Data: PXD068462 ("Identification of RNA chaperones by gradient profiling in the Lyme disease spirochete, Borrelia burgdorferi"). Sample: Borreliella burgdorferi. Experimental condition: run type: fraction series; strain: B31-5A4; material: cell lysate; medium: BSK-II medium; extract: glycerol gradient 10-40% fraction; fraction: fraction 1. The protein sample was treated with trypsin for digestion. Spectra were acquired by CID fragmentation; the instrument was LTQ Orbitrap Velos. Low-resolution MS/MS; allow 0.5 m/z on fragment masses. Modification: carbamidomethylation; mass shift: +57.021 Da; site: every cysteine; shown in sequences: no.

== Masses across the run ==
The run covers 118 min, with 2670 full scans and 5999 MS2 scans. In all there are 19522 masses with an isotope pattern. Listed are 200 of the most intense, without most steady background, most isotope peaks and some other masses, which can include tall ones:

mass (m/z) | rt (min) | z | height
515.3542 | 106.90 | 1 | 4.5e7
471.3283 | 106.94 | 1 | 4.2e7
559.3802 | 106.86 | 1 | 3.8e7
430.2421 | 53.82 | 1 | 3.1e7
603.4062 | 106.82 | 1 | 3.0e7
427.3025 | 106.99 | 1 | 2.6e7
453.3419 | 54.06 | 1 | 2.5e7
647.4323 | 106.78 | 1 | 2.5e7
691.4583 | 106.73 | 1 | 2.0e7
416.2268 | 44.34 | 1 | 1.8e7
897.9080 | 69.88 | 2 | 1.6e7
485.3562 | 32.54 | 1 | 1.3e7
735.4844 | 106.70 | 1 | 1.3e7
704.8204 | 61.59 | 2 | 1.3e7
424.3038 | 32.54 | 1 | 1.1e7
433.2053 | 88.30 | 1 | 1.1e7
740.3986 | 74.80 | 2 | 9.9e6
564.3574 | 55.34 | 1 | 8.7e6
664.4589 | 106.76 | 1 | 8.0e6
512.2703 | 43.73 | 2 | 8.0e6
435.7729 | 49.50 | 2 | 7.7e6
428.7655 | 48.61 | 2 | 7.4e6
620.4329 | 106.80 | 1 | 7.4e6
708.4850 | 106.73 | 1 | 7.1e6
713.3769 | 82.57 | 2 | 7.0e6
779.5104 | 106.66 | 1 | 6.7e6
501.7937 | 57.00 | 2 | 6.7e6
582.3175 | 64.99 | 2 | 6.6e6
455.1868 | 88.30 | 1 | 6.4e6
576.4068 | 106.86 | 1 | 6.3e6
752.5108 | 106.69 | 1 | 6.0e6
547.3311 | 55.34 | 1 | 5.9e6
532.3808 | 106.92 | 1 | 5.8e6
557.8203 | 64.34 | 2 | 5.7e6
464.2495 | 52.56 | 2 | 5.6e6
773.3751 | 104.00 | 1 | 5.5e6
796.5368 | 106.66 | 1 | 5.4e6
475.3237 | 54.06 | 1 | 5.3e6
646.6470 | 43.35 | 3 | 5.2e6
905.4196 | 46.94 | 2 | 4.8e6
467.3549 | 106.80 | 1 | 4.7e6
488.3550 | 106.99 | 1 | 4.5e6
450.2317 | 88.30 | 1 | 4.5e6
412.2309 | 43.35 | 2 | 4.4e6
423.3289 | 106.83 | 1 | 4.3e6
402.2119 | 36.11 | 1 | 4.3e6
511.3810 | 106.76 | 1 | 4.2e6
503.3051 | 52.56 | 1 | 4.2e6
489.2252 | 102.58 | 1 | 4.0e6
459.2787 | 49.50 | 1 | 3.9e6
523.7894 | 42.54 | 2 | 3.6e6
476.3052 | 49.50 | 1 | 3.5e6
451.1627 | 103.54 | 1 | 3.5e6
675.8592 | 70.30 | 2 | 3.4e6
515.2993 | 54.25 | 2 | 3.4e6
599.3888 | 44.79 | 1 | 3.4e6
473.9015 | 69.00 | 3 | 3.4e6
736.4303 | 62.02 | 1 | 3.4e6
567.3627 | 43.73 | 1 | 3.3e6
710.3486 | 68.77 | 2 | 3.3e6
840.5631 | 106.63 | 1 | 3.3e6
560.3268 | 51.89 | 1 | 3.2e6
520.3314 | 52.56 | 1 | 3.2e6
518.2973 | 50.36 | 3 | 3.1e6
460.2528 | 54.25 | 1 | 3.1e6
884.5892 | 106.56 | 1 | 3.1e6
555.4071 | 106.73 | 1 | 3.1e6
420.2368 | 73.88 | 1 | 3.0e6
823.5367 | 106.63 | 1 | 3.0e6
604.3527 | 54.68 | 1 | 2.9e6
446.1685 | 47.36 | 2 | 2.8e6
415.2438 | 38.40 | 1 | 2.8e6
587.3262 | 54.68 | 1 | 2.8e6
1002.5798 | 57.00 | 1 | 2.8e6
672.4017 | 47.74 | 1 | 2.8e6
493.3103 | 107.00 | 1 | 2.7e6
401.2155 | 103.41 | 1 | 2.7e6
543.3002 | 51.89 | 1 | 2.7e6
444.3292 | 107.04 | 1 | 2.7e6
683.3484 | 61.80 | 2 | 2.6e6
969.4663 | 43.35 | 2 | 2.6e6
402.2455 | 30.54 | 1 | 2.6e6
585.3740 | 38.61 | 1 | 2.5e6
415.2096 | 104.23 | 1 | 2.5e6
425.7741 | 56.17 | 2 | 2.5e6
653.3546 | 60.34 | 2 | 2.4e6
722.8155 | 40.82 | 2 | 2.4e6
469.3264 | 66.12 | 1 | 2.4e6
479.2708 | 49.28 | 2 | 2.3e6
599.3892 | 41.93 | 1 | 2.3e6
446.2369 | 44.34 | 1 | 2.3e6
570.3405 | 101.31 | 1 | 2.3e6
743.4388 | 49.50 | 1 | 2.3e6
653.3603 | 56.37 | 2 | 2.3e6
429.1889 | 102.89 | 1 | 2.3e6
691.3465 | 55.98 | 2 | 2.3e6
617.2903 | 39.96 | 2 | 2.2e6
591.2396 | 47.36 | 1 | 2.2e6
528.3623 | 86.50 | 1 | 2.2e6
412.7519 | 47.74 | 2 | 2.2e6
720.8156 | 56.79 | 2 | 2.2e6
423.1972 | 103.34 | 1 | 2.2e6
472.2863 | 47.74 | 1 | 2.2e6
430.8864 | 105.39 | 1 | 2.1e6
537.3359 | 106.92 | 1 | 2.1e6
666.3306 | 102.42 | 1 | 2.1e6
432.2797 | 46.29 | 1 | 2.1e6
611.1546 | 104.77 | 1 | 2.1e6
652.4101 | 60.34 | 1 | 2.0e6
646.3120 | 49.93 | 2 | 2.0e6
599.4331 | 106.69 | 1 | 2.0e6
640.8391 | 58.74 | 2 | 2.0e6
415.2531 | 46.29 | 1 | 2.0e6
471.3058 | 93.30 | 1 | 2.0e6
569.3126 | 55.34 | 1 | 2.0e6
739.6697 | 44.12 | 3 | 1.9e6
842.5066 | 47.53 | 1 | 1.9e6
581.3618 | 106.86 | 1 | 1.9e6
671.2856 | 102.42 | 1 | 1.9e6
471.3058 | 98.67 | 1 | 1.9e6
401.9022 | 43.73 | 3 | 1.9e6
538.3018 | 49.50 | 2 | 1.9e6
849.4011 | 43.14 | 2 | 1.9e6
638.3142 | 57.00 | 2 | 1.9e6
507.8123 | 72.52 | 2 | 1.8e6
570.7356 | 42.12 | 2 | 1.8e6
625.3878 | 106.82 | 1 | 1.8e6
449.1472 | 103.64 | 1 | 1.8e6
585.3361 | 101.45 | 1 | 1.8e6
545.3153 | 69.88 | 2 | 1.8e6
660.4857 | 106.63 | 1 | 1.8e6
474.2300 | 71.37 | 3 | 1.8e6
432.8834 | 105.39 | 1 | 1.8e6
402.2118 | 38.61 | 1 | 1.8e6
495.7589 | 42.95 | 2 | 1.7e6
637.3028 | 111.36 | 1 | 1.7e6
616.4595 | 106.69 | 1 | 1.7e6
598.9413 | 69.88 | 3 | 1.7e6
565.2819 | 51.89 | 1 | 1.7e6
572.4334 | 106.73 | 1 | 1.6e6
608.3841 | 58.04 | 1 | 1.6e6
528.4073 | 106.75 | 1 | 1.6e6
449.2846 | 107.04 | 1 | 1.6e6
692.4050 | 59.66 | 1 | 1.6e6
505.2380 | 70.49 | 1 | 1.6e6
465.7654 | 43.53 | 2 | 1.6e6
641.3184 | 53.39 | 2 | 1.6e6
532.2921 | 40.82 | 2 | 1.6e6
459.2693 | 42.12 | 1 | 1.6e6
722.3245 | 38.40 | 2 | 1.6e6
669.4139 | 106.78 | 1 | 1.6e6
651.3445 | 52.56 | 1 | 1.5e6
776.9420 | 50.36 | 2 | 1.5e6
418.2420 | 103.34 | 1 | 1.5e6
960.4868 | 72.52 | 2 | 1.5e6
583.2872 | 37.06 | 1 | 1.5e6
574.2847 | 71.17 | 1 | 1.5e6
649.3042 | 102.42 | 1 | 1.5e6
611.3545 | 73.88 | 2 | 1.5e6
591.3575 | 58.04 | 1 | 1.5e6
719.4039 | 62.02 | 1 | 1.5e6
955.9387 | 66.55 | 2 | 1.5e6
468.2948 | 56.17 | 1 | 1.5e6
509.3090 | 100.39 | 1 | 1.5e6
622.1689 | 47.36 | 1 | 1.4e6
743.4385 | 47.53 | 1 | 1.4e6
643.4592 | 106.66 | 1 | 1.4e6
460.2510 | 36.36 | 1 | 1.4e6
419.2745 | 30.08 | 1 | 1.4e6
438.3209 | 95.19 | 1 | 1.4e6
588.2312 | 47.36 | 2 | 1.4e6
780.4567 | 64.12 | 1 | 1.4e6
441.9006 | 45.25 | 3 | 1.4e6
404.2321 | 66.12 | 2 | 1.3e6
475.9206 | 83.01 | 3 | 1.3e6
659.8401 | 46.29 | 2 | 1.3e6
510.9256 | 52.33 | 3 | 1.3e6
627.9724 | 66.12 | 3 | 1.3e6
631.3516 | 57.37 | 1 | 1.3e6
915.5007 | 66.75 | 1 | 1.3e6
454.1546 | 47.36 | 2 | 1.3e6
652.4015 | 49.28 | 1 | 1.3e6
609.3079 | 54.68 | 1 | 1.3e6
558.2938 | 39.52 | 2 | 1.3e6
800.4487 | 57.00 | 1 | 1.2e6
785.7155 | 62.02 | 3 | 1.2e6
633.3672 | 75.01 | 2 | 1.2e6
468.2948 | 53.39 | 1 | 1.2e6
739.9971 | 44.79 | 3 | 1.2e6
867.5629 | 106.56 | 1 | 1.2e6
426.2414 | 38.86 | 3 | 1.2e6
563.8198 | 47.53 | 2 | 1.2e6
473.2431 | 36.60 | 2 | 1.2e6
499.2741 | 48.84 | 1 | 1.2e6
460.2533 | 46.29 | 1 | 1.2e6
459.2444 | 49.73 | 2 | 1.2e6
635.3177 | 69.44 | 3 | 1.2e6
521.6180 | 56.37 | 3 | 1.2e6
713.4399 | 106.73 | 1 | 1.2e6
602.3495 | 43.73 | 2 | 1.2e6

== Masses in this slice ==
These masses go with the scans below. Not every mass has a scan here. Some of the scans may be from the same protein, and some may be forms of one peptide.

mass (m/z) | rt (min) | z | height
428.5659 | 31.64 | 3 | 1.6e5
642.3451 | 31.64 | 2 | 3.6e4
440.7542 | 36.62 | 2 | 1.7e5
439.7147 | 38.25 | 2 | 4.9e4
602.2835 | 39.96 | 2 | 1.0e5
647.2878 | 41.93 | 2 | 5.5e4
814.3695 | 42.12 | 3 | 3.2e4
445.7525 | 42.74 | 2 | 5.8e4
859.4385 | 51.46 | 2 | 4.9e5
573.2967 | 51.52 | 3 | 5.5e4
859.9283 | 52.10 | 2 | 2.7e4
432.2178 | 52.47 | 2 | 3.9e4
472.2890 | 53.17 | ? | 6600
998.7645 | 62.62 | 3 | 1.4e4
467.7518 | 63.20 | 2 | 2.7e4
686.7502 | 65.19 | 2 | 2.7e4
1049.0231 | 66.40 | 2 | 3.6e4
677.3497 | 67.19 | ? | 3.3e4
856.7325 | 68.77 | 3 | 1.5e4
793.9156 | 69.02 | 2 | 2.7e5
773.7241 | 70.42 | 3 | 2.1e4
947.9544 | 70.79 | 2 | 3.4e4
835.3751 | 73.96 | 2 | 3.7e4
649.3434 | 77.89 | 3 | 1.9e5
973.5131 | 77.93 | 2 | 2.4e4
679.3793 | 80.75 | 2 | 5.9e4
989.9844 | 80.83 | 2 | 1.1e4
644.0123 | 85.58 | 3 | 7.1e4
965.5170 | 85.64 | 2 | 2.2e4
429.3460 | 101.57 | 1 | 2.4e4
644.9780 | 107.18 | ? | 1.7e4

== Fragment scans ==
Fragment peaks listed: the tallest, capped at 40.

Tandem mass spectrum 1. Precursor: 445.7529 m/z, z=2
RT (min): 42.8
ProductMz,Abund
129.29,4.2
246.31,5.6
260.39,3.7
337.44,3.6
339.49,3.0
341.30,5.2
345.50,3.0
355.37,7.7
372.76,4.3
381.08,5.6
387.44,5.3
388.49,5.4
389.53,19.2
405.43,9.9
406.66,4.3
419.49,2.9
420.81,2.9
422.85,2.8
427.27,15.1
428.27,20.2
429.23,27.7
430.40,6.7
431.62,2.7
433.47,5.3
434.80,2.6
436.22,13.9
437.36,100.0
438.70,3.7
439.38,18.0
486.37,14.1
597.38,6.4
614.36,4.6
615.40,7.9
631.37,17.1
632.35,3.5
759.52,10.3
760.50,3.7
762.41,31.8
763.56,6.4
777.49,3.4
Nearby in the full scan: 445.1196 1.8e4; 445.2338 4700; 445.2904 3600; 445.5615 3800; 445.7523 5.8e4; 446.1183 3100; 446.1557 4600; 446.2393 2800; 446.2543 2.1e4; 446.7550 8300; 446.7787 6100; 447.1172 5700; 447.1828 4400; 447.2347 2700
Likeliest peptide: KFIPEEK
Estimated confidence: 70%
Competing matches: none of these 30%
Protein: Putative zinc metalloprotease BB_0118 (BB_0118, O51145), if the peptide is right
Fragment ions: y3 at 405.43; y6 at 762.41; b4 at 486.37; y6+i at 763.56

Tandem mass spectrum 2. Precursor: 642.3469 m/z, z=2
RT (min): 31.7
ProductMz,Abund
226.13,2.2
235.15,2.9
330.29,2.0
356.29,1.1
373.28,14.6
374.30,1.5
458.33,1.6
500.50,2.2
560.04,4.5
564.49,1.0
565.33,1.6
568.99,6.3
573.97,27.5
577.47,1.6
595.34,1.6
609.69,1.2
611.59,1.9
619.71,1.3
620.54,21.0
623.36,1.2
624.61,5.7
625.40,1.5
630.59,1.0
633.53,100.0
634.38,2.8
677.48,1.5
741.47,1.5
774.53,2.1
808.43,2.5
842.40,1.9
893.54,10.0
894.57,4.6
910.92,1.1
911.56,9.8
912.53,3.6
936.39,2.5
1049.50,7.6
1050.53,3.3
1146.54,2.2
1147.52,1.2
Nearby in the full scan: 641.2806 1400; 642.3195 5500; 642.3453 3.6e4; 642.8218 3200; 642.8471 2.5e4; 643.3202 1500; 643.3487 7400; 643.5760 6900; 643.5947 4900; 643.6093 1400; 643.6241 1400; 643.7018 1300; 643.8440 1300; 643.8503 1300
Likeliest peptide: HPIKHQGLPQE
Estimated confidence: 99%
Protein: Alpha-S1-casein (CSN1S1, P02662, Bos taurus), a common contaminant
Fragment ions: y3 at 373.28; y7 at 808.43; y8 at 936.39; y9 at 1049.50; y10 at 1146.54; y10(2+) at 573.97; b2 at 235.15; b6 at 741.47; b8 at 911.56; b10(2+) at 568.99; b3-H2O at 330.29; b8-H2O at 893.54; p-H2O(2+) at 633.53; y3+i at 374.30; b8+i at 912.53; y9+i at 1050.53; y10+i at 1147.52

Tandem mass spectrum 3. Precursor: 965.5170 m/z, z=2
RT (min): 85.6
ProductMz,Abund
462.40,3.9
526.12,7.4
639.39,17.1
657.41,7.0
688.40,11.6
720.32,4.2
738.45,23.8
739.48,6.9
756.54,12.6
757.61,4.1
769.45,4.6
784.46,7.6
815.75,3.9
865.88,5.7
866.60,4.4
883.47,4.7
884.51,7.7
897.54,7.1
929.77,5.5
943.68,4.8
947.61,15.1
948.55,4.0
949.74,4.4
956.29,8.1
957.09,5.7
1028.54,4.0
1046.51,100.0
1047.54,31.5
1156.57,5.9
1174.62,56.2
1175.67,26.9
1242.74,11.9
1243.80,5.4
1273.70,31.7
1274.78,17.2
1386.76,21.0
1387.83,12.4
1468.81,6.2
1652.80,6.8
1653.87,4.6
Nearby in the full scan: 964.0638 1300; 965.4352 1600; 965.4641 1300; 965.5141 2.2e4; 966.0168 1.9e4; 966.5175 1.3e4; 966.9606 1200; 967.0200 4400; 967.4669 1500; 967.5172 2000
Likeliest peptide: AGATGWLVKPFNPEALMK
Estimated confidence: 99%
Protein: Chemotaxis response regulator (BB_0570, O51517)
Fragment ions: y4 at 462.40; y6 at 688.40; y9 at 1046.51; y10 at 1174.62; y11 at 1273.70; y12 at 1386.76; y14(2+) at 815.75; b7 at 657.41; b8 at 756.54; b9 at 884.51; b12 at 1242.74; b14 at 1468.81; b16 at 1652.80; y7-H2O at 784.46; y9-H2O at 1028.54; y10-H2O at 1156.57; b6-H2O at 526.12; b7-H2O at 639.39; b8-H2O at 738.45; b9-H2O at 866.60; p-H2O(2+) at 956.29; b8-H2O+i at 739.48; b8+i at 757.61; y9+i at 1047.54; y10+i at 1175.67; b12+i at 1243.80; y11+i at 1274.78; y12+i at 1387.83; b16+i at 1653.87

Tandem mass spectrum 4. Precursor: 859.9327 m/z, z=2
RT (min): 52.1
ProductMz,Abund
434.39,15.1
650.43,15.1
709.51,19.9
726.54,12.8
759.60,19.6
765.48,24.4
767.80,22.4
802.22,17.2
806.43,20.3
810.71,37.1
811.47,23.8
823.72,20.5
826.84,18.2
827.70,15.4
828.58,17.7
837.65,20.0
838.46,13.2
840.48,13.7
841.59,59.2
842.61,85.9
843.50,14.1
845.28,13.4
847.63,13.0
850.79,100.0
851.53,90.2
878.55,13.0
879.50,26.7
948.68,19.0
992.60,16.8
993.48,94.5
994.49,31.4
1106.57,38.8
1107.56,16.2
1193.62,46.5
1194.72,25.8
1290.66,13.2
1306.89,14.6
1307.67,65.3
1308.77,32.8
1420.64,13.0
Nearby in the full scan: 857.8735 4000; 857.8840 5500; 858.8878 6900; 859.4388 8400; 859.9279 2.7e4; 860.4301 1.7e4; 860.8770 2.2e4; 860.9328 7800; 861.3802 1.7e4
Likeliest peptide: LANINSLNNN[+0.9840]SESLSK
Estimated confidence: 75%
Competing matches: LANINSLNN[+0.9840]NSESLSK 10%; LANINSLN[+0.9840]NNSESLSK 10%
Protein: Outer membrane protein (BB_0796, O51736)
Fragment ions, assuming the first: y4 at 434.39; y6 at 650.43; y7 at 765.48; y8 at 879.50; y9 at 993.48; y10 at 1106.57; y11 at 1193.62; y12 at 1307.67; y13 at 1420.64; b7 at 726.54; b8 at 840.48; y12-NH3 at 1290.66; b7-NH3 at 709.51; p-H2O(2+) at 850.79; y9+i at 994.49; y10+i at 1107.56; y11+i at 1194.72; y12+i at 1308.77

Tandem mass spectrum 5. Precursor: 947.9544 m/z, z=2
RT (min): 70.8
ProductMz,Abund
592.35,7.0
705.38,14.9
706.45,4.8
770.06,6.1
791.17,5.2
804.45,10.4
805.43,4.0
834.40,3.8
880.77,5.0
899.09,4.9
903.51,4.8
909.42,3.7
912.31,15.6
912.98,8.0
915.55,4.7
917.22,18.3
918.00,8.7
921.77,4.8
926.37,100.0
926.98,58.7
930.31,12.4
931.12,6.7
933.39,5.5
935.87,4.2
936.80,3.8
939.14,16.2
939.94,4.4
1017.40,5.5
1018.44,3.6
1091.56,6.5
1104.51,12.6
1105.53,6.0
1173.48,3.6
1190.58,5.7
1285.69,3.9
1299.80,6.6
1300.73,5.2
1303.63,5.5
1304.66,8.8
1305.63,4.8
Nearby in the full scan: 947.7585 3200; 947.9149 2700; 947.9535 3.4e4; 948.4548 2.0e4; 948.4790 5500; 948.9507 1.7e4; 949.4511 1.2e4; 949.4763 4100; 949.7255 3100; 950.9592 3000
Likeliest peptide: FNAEESLSNVVLNSDEK
Estimated confidence: 90%
Protein: Uncharacterized protein (BB_0749, O51690)
Fragment ions: y5 at 592.35; y6 at 705.38; y7 at 804.45; y8 at 903.51; y10 at 1104.51; y12 at 1304.66; b10 at 1091.56; b11 at 1190.58; b12 at 1303.63; b11-NH3 at 1173.48; b12-H2O at 1285.69; p-H2O(2+) at 939.14; y6+i at 706.45; y7+i at 805.43; y10+i at 1105.53; y12+i at 1305.63

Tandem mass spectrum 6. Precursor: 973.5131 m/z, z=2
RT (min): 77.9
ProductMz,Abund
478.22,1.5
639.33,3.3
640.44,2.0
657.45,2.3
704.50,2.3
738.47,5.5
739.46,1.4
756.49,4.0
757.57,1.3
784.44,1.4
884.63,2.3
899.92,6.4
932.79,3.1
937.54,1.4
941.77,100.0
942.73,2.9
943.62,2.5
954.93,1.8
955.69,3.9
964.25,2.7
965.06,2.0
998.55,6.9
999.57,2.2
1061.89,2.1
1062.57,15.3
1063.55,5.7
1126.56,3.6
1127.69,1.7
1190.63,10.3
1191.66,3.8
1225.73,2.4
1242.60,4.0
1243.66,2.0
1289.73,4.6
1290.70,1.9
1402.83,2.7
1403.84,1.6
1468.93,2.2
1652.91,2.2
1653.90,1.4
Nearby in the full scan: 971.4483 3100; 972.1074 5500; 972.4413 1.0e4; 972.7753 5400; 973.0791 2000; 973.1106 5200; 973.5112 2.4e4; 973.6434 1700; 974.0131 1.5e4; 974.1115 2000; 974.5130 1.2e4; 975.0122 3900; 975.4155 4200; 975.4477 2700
Compared with scan 3, the neutral mass is about 15.99 Da heavier. Recurring here: that scan's b7, b8, b9, b12, b14 and b16. Moved by the same mass: scan 3's y6 to 704.50, y9 to 1062.57, y10 to 1190.63, y11 to 1289.73, y12 to 1402.83.
Likeliest peptide: AGATGWLVKPFNPEALM[+15.9949]K
Estimated confidence: 99%
Protein: Chemotaxis response regulator (BB_0570, O51517)
Fragment ions: y6 at 704.50; y9 at 1062.57; y10 at 1190.63; y11 at 1289.73; y12 at 1402.83; b7 at 657.45; b8 at 756.49; b9 at 884.63; b12 at 1242.60; b14 at 1468.93; b16 at 1652.91; b7-H2O at 639.33; b8-H2O at 738.47; b12-NH3 at 1225.73; b8-H2O+i at 739.46; b8+i at 757.57; y9+i at 1063.55; y10+i at 1191.66; b12+i at 1243.66; y11+i at 1290.70; y12+i at 1403.84; b16+i at 1653.90

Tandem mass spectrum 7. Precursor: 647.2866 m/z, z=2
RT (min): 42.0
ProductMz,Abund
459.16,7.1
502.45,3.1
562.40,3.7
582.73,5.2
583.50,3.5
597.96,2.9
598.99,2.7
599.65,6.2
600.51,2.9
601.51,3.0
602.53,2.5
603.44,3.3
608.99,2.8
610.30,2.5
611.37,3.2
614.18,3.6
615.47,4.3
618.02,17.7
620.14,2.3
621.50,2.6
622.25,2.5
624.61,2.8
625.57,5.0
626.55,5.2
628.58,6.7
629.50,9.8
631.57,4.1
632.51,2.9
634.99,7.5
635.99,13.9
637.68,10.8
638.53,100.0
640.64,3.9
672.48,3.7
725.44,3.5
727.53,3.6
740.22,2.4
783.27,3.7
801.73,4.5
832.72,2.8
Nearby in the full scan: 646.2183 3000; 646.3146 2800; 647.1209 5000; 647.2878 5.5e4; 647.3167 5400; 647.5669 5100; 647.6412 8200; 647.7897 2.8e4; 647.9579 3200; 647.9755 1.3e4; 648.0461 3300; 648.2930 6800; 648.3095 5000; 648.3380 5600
Likeliest peptide: none found

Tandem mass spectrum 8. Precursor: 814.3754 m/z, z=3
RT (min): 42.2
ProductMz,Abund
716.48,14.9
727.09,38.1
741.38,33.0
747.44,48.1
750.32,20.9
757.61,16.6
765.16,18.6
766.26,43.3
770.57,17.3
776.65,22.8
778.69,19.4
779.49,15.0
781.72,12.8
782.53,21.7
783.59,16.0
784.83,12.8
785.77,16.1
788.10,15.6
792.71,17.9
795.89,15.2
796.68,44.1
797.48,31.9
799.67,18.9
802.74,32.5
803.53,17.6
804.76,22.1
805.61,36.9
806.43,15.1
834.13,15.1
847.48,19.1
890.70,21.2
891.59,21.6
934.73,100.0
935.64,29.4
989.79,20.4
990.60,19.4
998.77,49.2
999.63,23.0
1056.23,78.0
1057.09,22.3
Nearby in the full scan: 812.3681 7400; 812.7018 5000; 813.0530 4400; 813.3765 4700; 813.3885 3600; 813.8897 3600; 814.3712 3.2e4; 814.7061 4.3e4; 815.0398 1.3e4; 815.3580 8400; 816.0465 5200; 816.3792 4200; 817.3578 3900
Likeliest peptide: SDQDQSNDVANYEKPSSQSITK
Estimated confidence: 90%
Protein: Uncharacterized protein (BB_0749, O51690)
Fragment ions: y8 at 847.48; y13(2+) at 727.09; y14(2+) at 776.65; y15(2+) at 834.13; y17(2+) at 934.73; y18(2+) at 998.77; y19(2+) at 1056.23

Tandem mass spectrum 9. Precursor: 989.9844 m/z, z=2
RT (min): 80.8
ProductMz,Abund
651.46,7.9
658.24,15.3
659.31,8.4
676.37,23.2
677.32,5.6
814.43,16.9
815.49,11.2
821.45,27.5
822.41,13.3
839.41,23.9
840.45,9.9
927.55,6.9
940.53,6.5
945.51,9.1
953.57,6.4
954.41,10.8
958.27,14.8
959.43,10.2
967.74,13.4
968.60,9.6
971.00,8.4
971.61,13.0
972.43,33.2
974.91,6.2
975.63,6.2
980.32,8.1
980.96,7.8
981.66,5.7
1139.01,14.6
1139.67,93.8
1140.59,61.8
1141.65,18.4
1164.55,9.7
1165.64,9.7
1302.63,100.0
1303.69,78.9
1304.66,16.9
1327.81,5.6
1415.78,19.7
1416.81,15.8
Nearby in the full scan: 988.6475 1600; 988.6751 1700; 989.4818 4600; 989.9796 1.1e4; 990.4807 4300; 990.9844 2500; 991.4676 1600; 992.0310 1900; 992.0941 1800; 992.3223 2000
Likeliest peptide: TADFQIYPDIYLNNYK via the M+1 peak
Estimated confidence: 90%
Protein: Uncharacterized protein (BbuZS7_0563, A0A0H3C3J1)
Fragment ions: y5 at 651.46; y6 at 814.43; y7 at 927.55; y9 at 1139.67; y10 at 1302.63; y11 at 1415.78; b6 at 676.37; b7 at 839.41; b10 at 1164.55; b11 at 1327.81; b6-H2O at 658.24; b7-H2O at 821.45; p-H2O(2+) at 980.32; b6+i at 677.32; y6+i at 815.49; b7+i at 840.45; y9+i at 1140.59; y10+i at 1303.69; y11+i at 1416.81

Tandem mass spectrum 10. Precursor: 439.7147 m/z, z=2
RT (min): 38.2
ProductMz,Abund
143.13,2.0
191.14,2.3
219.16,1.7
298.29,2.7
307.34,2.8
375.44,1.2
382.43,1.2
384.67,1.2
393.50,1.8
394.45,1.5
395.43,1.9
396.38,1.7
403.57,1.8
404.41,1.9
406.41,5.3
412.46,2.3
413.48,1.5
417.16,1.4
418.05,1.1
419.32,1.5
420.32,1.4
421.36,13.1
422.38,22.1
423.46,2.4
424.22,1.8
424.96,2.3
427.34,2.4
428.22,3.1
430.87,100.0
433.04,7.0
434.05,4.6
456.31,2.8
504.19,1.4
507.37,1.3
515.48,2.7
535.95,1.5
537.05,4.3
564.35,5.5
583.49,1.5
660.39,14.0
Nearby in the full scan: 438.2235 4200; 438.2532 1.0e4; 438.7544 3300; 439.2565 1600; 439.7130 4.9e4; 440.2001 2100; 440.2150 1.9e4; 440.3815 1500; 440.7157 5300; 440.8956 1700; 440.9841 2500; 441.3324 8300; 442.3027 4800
Likeliest peptide: SMGVEVEK
Estimated confidence: 80%
Competing matches: none of these 20%
Protein: Large ribosomal subunit protein uL11 (rplK, O51354), if the peptide is right
Fragment ions: y6 at 660.39; a2 at 191.14; p-H2O(2+) at 430.87

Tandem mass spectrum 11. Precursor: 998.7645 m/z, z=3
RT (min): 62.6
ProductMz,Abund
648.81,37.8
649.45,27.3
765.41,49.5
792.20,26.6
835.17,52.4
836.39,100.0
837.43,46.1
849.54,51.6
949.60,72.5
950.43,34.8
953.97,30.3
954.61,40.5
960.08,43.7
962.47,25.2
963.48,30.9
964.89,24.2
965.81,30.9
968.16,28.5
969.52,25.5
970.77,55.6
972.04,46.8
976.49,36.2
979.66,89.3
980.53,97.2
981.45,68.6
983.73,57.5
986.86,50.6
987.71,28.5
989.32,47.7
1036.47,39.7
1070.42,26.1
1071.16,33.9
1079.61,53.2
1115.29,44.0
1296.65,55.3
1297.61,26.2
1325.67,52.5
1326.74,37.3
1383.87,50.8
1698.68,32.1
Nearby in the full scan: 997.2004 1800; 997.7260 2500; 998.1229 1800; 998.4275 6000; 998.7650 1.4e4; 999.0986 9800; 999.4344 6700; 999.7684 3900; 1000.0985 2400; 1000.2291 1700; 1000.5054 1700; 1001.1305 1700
Likeliest peptide: NLDNSSSLEHEVGAEDPYSIANCDNSR via the M+1 peak
Estimated confidence: 75%
Competing matches: N[+0.9840]LDNSSSLEHEVGAEDPYSIANCDNSR 5%; NLDN[+0.9840]SSSLEHEVGAEDPYSIANCDNSR 5%
Protein: Uncharacterized protein (BB_0749, O51690)
Fragment ions, assuming the first: y6 at 765.41; y7 at 836.39; y9 at 1036.47; y11 at 1296.65; y11(2+) at 648.81; y15(2+) at 835.17; y25(2+) at 1383.87; b12 at 1325.67; b15(2+) at 792.20; b16(2+) at 849.54; b18(2+) at 979.66; b20(2+) at 1079.61; b21(2+) at 1115.29; b20-H2O(2+) at 1070.42; y7+i at 837.43; y11+i at 1297.61; b12+i at 1326.74

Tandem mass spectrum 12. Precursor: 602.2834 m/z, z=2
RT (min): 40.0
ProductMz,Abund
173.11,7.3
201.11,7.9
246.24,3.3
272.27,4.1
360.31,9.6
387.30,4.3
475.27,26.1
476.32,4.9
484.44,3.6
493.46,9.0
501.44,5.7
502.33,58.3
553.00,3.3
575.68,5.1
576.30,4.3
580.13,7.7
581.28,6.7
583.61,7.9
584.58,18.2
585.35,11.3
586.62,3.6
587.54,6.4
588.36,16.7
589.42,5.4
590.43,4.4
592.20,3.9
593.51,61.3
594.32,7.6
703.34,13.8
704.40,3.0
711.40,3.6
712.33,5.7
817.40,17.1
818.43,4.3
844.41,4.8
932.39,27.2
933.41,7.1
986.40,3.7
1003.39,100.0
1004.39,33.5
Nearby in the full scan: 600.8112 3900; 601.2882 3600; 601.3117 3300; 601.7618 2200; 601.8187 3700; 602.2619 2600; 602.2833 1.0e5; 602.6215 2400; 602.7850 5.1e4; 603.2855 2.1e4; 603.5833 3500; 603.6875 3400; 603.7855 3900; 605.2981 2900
Likeliest peptide: SIADNDLDNAR
Estimated confidence: 99%
Protein: Outer membrane protein (BB_0796, O51736)
Fragment ions: y2 at 246.24; y3 at 360.31; y4 at 475.27; y5 at 588.36; y6 at 703.34; y7 at 817.40; y8 at 932.39; y9 at 1003.39; y9(2+) at 502.33; b2 at 201.11; b3 at 272.27; b4 at 387.30; b8 at 844.41; y9-NH3 at 986.40; y9-H2O(2+) at 493.46; b7-H2O at 711.40; b7-NH3 at 712.33; a2 at 173.11; p-H2O(2+) at 593.51; y4+i at 476.32; y5+i at 589.42; y6+i at 704.40; y7+i at 818.43; y8+i at 933.41; y9+i at 1004.39

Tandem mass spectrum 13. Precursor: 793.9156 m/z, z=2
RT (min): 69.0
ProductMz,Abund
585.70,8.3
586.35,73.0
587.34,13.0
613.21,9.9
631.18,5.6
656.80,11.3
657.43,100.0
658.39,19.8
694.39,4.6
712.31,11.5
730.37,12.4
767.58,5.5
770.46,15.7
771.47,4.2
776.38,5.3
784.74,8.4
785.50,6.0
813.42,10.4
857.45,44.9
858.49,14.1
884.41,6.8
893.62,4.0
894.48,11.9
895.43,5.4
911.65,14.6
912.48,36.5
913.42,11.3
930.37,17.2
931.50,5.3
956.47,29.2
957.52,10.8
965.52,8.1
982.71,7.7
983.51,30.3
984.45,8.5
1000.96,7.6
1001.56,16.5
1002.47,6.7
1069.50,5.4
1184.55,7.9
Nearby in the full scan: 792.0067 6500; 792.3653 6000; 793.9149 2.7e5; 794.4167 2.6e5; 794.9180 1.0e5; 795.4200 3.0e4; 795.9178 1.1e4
Likeliest peptide: SESVDIVSIAPDNLK
Estimated confidence: 99%
Protein: Uncharacterized protein (BB_0749, O51690)
Fragment ions: y5 at 586.35; y6 at 657.43; y7 at 770.46; y8 at 857.45; y9 at 956.47; y10 at 1069.50; y11 at 1184.55; b6 at 631.18; b7 at 730.37; b9 at 930.37; b10 at 1001.56; b6-H2O at 613.21; b7-H2O at 712.31; b9-H2O at 912.48; b10-H2O at 983.51; p-H2O(2+) at 784.74; y5+i at 587.34; y6+i at 658.39; y7+i at 771.47; y8+i at 858.49; b9-H2O+i at 913.42; b9+i at 931.50; y9+i at 957.52; b10-H2O+i at 984.45; b10+i at 1002.47

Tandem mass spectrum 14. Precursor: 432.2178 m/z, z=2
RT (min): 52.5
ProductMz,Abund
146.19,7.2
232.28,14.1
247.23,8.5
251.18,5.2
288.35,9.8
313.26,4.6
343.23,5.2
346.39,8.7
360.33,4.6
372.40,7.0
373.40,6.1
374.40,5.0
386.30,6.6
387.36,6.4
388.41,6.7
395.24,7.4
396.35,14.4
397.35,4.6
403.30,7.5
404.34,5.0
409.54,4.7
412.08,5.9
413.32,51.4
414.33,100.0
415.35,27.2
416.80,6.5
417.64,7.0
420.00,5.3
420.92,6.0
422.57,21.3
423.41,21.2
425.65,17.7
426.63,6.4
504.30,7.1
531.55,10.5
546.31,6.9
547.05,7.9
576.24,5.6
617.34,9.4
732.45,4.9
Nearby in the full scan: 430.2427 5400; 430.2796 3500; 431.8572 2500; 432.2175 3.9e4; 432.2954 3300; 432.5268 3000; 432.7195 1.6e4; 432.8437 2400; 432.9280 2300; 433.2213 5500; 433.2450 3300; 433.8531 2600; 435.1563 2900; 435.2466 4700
Likeliest peptide: MDITDIR
Estimated confidence: 90%
Protein: Putative septation protein SpoVG (spoVG, O51726)
Fragment ions: y2 at 288.35; y3 at 403.30; y4 at 504.30; y5 at 617.34; y6 at 732.45; b2 at 247.23; b3 at 360.33; b5 at 576.24; y3-NH3 at 386.30

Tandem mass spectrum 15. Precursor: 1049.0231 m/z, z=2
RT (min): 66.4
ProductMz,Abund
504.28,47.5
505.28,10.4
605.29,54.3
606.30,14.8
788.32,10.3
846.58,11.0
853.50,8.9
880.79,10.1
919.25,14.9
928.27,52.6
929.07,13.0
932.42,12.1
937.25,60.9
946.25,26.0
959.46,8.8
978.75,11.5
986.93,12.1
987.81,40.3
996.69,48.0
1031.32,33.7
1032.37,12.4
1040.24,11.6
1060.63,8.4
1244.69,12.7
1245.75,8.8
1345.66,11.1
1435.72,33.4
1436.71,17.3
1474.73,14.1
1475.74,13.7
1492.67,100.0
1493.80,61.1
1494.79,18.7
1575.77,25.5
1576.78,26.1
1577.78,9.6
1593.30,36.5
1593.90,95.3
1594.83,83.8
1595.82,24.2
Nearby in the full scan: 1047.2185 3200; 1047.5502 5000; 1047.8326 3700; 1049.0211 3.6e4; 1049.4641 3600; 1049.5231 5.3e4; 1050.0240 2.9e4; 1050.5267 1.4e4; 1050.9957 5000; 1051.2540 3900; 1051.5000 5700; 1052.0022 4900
Likeliest peptide: EIYQKPLNEETFTPSITS
Estimated confidence: 99%
Protein: Uncharacterized protein (BbuZS7_0563, A0A0H3C3J1)
Fragment ions: y5 at 504.28; y6 at 605.29; y8 at 853.50; y13 at 1435.72; y15(2+) at 846.58; y16(2+) at 928.27; b10 at 1244.69; b11 at 1345.66; b12 at 1492.67; b13 at 1593.90; b16(2+) at 946.25; b17(2+) at 996.69; b12-H2O at 1474.73; b13-H2O at 1575.77; p-H2O(2+) at 1040.24; y5+i at 505.28; y6+i at 606.30; b10+i at 1245.75; y13+i at 1436.71; b12+i at 1493.80; b13+i at 1594.83

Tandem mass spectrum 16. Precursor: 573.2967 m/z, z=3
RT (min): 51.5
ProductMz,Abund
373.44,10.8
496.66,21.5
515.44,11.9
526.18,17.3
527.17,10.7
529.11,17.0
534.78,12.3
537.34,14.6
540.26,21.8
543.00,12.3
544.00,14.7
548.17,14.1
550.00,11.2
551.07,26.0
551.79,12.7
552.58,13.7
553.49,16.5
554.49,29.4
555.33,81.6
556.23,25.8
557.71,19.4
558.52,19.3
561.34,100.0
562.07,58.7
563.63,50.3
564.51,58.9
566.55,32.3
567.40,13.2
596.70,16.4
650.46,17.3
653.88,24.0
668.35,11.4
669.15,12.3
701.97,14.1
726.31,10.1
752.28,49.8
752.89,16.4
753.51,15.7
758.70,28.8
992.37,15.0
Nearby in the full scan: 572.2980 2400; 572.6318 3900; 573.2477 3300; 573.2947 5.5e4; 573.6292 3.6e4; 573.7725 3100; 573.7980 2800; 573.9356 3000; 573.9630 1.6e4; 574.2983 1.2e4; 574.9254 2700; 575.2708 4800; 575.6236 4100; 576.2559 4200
Likeliest peptide: LANINSLNNNSESLSK
Estimated confidence: 90%
Protein: Outer membrane protein (BB_0796, O51736)
Fragment ions: y5 at 563.63; y6 at 650.46; y9 at 992.37; y9(2+) at 496.66; y10(2+) at 553.49; y11(2+) at 596.70; y12(2+) at 653.88; b7 at 726.31; b10(2+) at 534.78

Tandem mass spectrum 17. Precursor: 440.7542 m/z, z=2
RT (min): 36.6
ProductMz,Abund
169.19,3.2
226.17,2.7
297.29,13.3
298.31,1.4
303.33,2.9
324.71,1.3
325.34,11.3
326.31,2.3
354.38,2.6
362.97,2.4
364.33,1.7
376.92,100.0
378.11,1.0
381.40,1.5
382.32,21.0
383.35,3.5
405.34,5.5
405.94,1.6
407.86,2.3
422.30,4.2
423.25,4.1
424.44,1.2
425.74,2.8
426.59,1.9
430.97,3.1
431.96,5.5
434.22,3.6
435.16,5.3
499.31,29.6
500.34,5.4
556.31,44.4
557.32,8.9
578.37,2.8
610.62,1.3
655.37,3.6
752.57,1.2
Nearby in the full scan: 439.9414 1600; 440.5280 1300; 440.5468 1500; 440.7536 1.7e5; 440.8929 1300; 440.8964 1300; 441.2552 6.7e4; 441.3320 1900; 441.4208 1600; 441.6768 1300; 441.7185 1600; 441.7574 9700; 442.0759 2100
Likeliest peptide: no peptide assigned

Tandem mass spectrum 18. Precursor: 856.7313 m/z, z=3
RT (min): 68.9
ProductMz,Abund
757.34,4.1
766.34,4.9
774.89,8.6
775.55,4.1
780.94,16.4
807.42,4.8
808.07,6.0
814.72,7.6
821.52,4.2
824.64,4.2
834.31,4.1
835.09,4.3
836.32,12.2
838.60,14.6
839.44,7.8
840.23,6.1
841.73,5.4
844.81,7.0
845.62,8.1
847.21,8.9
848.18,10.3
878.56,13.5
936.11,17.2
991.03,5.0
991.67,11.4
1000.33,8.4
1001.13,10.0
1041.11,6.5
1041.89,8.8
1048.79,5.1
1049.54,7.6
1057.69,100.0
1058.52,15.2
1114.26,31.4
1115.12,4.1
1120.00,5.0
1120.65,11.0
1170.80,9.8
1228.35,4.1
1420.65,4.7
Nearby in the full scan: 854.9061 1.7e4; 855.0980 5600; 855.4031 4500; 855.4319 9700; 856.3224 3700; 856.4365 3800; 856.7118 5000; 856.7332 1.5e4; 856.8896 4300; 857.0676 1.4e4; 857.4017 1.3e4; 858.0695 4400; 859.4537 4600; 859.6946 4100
Likeliest peptide: LDLINENENIEHENGDN[+0.9840]CAILK
Estimated confidence: 35%
Competing matches: LDLINENENIEHEN[+0.9840]GDNCAILK 35%; LDLINEN[+0.9840]ENIEHENGDNCAILK 5%; none of these 25%
Protein: Uncharacterized protein (BB_0749, O51690), if the peptide is right
Fragment ions, assuming the first: y7 at 834.31; y13(2+) at 757.34; y14(2+) at 814.72; y16(2+) at 936.11; y17(2+) at 1000.33; y18(2+) at 1057.69; y19(2+) at 1114.26; y20(2+) at 1170.80; y20(3+) at 780.94; y21(2+) at 1228.35; y17-H2O(2+) at 991.67

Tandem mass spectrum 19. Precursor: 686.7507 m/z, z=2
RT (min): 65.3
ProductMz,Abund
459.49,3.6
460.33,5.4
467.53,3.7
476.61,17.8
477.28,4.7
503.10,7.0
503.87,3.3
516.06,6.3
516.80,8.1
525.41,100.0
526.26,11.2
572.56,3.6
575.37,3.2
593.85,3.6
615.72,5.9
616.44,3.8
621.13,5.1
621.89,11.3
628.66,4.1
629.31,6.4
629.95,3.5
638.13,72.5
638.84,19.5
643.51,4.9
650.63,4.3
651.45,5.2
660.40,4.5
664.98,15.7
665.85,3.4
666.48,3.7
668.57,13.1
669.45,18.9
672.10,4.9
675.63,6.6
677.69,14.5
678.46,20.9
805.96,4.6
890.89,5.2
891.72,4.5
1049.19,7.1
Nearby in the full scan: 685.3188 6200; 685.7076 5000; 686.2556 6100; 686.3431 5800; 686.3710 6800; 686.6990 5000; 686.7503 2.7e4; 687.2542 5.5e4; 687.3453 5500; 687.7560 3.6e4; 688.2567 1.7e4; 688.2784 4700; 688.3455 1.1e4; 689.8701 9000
Likeliest peptide: no peptide assigned

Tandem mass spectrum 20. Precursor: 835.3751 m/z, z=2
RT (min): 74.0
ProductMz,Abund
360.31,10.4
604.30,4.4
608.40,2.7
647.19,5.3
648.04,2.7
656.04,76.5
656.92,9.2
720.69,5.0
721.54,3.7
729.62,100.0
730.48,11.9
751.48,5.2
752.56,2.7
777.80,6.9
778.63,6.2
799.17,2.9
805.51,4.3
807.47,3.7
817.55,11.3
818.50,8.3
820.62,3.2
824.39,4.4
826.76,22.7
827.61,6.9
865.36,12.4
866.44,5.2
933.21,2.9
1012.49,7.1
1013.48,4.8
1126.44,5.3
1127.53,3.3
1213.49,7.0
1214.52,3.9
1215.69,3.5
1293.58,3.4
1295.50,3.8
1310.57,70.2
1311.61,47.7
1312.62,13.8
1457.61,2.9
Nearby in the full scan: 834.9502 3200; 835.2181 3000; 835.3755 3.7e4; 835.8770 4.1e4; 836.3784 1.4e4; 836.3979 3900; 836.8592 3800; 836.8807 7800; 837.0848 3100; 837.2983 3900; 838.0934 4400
Likeliest peptide: DPFPSNFNFNDVEK
Estimated confidence: 99%
Protein: Uncharacterized protein (BB_0749, O51690)
Fragment ions: y5 at 604.30; y6 at 751.48; y7 at 865.36; y8 at 1012.49; y9 at 1126.44; y10 at 1213.49; y11 at 1310.57; y11(2+) at 656.04; y12 at 1457.61; y12(2+) at 729.62; y13(2+) at 777.80; b3 at 360.31; b7 at 805.51; b11 at 1295.50; y11-NH3 at 1293.58; y6+i at 752.56; y7+i at 866.44; y8+i at 1013.48; y9+i at 1127.53; y10+i at 1214.52; y11+i at 1311.61

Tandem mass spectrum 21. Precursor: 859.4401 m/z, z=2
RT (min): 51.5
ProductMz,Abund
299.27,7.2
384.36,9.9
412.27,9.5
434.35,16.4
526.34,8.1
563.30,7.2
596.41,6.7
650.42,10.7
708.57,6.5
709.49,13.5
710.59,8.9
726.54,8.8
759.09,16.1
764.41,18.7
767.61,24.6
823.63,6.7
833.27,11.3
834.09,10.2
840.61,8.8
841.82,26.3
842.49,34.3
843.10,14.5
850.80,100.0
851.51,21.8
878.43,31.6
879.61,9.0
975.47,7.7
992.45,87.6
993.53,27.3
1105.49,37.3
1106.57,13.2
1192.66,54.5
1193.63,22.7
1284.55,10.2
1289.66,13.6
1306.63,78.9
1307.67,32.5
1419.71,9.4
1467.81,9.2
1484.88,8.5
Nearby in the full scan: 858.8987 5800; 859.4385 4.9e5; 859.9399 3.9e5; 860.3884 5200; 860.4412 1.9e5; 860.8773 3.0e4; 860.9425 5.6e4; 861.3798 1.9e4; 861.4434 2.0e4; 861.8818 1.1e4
Same neutral mass as scan 16, at another charge and at about the same time. Shared peaks include scan 16's b7, y5, y6 and y9.
Likeliest peptide: LANINSLNNNSESLSK
Estimated confidence: 99%
Protein: Outer membrane protein (BB_0796, O51736)
Fragment ions: y4 at 434.35; y5 at 563.30; y6 at 650.42; y7 at 764.41; y8 at 878.43; y9 at 992.45; y10 at 1105.49; y11 at 1192.66; y12 at 1306.63; y13 at 1419.71; y14(2+) at 767.61; b3 at 299.27; b4 at 412.27; b5 at 526.34; b7 at 726.54; b8 at 840.61; b12 at 1284.55; b14 at 1484.88; y9-NH3 at 975.47; y12-NH3 at 1289.66; b6-NH3 at 596.41; b7-H2O at 708.57; b7-NH3 at 709.49; b8-NH3 at 823.63; b14-NH3 at 1467.81; a4 at 384.36; p-H2O(2+) at 850.80; y8+i at 879.61; y9+i at 993.53; y10+i at 1106.57; y11+i at 1193.63; y12+i at 1307.67

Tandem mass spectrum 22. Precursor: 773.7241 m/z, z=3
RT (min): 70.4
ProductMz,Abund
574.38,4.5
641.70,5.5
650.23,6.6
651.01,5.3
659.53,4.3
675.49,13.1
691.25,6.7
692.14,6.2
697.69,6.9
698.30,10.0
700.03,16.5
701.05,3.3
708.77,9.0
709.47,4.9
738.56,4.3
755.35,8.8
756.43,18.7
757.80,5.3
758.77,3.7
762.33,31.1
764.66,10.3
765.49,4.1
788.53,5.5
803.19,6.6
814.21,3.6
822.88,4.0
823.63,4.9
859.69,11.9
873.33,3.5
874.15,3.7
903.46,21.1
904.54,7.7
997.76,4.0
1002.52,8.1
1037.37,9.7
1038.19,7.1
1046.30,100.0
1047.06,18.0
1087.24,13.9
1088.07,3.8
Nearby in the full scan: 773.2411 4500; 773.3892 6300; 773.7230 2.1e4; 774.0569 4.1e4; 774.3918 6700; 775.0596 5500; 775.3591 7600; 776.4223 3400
Likeliest peptide: NNPYILYHNSTVDITNDVVK
Estimated confidence: 99%
Protein: Outer membrane protein (BB_0796, O51736)
Fragment ions: y5 at 574.38; y6 at 675.49; y7 at 788.53; y8 at 903.46; y9 at 1002.52; y14(2+) at 803.19; y15(2+) at 859.69; y18(2+) at 1046.30; b12(2+) at 708.77; b19(2+) at 1087.24; b6-NH3 at 698.30; b12-H2O(2+) at 700.03; y8+i at 904.54

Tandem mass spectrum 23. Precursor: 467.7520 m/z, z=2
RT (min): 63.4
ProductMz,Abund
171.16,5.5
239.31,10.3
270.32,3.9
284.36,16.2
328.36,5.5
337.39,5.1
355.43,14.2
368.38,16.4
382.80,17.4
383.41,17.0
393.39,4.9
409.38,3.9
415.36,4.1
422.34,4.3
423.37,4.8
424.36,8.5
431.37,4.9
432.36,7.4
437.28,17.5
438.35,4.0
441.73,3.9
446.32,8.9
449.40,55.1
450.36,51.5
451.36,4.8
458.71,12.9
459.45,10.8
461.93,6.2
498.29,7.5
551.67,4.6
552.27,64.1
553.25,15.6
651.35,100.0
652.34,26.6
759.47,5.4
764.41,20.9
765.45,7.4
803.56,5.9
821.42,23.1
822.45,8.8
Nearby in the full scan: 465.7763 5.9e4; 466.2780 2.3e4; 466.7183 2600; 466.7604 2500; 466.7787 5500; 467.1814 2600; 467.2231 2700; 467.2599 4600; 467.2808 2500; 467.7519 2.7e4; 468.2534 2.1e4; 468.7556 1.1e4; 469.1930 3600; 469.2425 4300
Likeliest peptide: IGIVDFDR
Estimated confidence: 99%
Protein: Outer membrane protein (BB_0796, O51736)
Fragment ions: y3 at 437.28; y4 at 552.27; y5 at 651.35; y6 at 764.41; y6(2+) at 382.80; y7 at 821.42; b2 at 171.16; b3 at 284.36; b4 at 383.41; b5 at 498.29; y7-H2O at 803.56; p-H2O(2+) at 458.71; y3+i at 438.35; y4+i at 553.25; y5+i at 652.34; y6+i at 765.45; y7+i at 822.45

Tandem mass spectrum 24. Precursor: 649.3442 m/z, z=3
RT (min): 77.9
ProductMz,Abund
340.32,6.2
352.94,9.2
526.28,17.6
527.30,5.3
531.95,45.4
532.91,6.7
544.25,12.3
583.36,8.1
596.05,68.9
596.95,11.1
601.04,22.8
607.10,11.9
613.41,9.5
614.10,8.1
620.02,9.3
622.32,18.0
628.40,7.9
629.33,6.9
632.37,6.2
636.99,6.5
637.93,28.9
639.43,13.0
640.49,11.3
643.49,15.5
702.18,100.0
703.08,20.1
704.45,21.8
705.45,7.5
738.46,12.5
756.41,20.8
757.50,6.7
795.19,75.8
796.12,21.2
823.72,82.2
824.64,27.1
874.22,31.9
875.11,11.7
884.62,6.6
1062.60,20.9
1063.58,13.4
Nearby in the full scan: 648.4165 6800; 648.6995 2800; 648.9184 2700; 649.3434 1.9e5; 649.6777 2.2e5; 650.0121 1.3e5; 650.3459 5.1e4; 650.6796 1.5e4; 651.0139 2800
The same neutral mass as scan 6, in a different charge state and at about the same time. Recurring here: scan 6's b8, b9, y6 and y9.
Likeliest peptide: AGATGWLVKPFNPEALM[+15.9949]K
Estimated confidence: 90%
Protein: Chemotaxis response regulator (BB_0570, O51517)
Fragment ions: y6 at 704.45; y6(2+) at 352.94; y9 at 1062.60; y9(2+) at 531.95; y10(2+) at 596.05; y12(2+) at 702.18; y13(2+) at 795.19; y14(2+) at 823.72; y15(2+) at 874.22; y15(3+) at 583.36; b6 at 544.25; b8 at 756.41; b9 at 884.62; b12(2+) at 622.32; b5-H2O at 340.32; b6-H2O at 526.28; b7-H2O at 639.43; b8-H2O at 738.46; y5 or y16(3+) at 607.10; p-H2O(3+) at 643.49; b6-H2O+i at 527.30; y6+i at 705.45; b8+i at 757.50; y9+i at 1063.58

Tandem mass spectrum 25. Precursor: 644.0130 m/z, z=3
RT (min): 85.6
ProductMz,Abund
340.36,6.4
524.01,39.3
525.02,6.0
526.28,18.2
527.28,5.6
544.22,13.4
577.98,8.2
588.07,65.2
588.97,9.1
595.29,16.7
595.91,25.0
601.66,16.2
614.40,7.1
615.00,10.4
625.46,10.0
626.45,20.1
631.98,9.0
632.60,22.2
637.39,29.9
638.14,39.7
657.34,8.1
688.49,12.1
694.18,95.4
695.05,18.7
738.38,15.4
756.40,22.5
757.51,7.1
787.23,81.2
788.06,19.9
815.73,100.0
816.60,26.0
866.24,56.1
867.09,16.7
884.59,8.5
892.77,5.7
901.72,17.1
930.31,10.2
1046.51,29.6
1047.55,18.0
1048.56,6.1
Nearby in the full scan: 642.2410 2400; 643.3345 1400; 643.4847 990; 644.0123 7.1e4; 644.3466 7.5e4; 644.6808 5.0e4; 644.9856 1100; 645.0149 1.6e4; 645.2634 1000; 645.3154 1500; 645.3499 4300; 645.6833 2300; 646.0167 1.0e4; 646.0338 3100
The same neutral mass as scan 3, in a different charge state and at about the same time. Recurring here: scan 3's b7, b8, b9, y6, y9 and y14(2+).
Likeliest peptide: AGATGWLVKPFNPEALMK
Estimated confidence: 99%
Protein: Chemotaxis response regulator (BB_0570, O51517)
Fragment ions: y6 at 688.49; y9 at 1046.51; y9(2+) at 524.01; y10(2+) at 588.07; y11(2+) at 637.39; y12(2+) at 694.18; y13(2+) at 787.23; y14(2+) at 815.73; y15(2+) at 866.24; y15(3+) at 577.98; y16(2+) at 901.72; y16(3+) at 601.66; y17(2+) at 930.31; b6 at 544.22; b7 at 657.34; b8 at 756.40; b9 at 884.59; y17-H2O(3+) at 614.40; b6-H2O at 526.28; b8-H2O at 738.38; p-H2O(3+) at 638.14; b6-H2O+i at 527.28; b8+i at 757.51; y9+i at 1047.55

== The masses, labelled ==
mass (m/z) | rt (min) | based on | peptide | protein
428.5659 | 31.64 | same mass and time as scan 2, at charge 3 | HPIKHQGLPQE | CSN1S1 of Bos taurus, a contaminant
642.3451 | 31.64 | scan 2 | HPIKHQGLPQE | CSN1S1 of Bos taurus, a contaminant
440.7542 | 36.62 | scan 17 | unassigned | -
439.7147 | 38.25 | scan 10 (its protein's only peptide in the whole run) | SMGVEVEK (uncertain) | rplK, if the peptide is right (rests on one peptide)
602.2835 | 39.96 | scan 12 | SIADNDLDNAR | Outer membrane protein (O51736)
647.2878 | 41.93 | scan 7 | unassigned | -
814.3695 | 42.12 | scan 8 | SDQDQSNDVANYEKPSSQSITK | Uncharacterized protein (O51690)
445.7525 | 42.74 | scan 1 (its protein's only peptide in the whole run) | KFIPEEK (uncertain) | BB_0118, if the peptide is right (rests on one peptide)
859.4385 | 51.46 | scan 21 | LANINSLNNNSESLSK | Outer membrane protein (O51736)
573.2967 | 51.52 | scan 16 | LANINSLNNNSESLSK | Outer membrane protein (O51736)
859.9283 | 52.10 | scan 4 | LANINSLNNN[+0.9840]SESLSK (site uncertain) | Outer membrane protein (O51736)
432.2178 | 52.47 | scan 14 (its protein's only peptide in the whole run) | MDITDIR | spoVG (rests on one peptide)
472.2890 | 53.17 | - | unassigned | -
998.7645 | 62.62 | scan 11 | NLDNSSSLEHEVGAEDPYSIANCDNSR via the M+1 peak (uncertain) | Uncharacterized protein (O51690)
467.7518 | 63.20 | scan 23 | IGIVDFDR | Outer membrane protein (O51736)
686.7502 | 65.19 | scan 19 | unassigned | -
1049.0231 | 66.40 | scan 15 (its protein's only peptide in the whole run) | EIYQKPLNEETFTPSITS | Uncharacterized protein (A0A0H3C3J1) (rests on one peptide)
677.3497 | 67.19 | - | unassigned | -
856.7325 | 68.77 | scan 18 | LDLINENENIEHENGDN[+0.9840]CAILK (only a guess) | Uncharacterized protein (O51690), if the peptide is right
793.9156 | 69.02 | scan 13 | SESVDIVSIAPDNLK | Uncharacterized protein (O51690)
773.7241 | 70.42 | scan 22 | NNPYILYHNSTVDITNDVVK | Outer membrane protein (O51736)
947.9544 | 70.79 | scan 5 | FNAEESLSNVVLNSDEK | Uncharacterized protein (O51690)
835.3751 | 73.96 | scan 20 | DPFPSNFNFNDVEK | Uncharacterized protein (O51690)
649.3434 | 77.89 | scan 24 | AGATGWLVKPFNPEALM[+15.9949]K | Chemotaxis response regulator (O51517)
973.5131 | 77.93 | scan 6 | AGATGWLVKPFNPEALM[+15.9949]K | Chemotaxis response regulator (O51517)
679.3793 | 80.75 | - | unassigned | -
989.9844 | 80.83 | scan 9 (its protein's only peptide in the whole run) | TADFQIYPDIYLNNYK via the M+1 peak | Uncharacterized protein (A0A0H3C3J1) (rests on one peptide)
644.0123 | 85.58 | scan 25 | AGATGWLVKPFNPEALMK | Chemotaxis response regulator (O51517)
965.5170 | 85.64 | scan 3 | AGATGWLVKPFNPEALMK | Chemotaxis response regulator (O51517)
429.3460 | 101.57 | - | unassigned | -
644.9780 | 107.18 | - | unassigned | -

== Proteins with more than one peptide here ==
- Scans 4, 12, 16, 21, 22 and 23: 4 peptides of Outer membrane protein (BB_0796, O51736). These scans cover residues 24-31, 73-83, 112-127 and 148-167 of its 177 residues.
- Scans 5, 8, 11, 13 and 20: 5 peptides of Uncharacterized protein (BB_0749, O51690). These scans cover residues 26-40, 219-245, 326-361 and 366-382 of its 424 residues. Scan 18 may belong here too.
- Scans 9 and 15: 2 peptides of Uncharacterized protein (BbuZS7_0563, A0A0H3C3J1). These scans cover residues 336-353 and 395-410 of its 497 residues.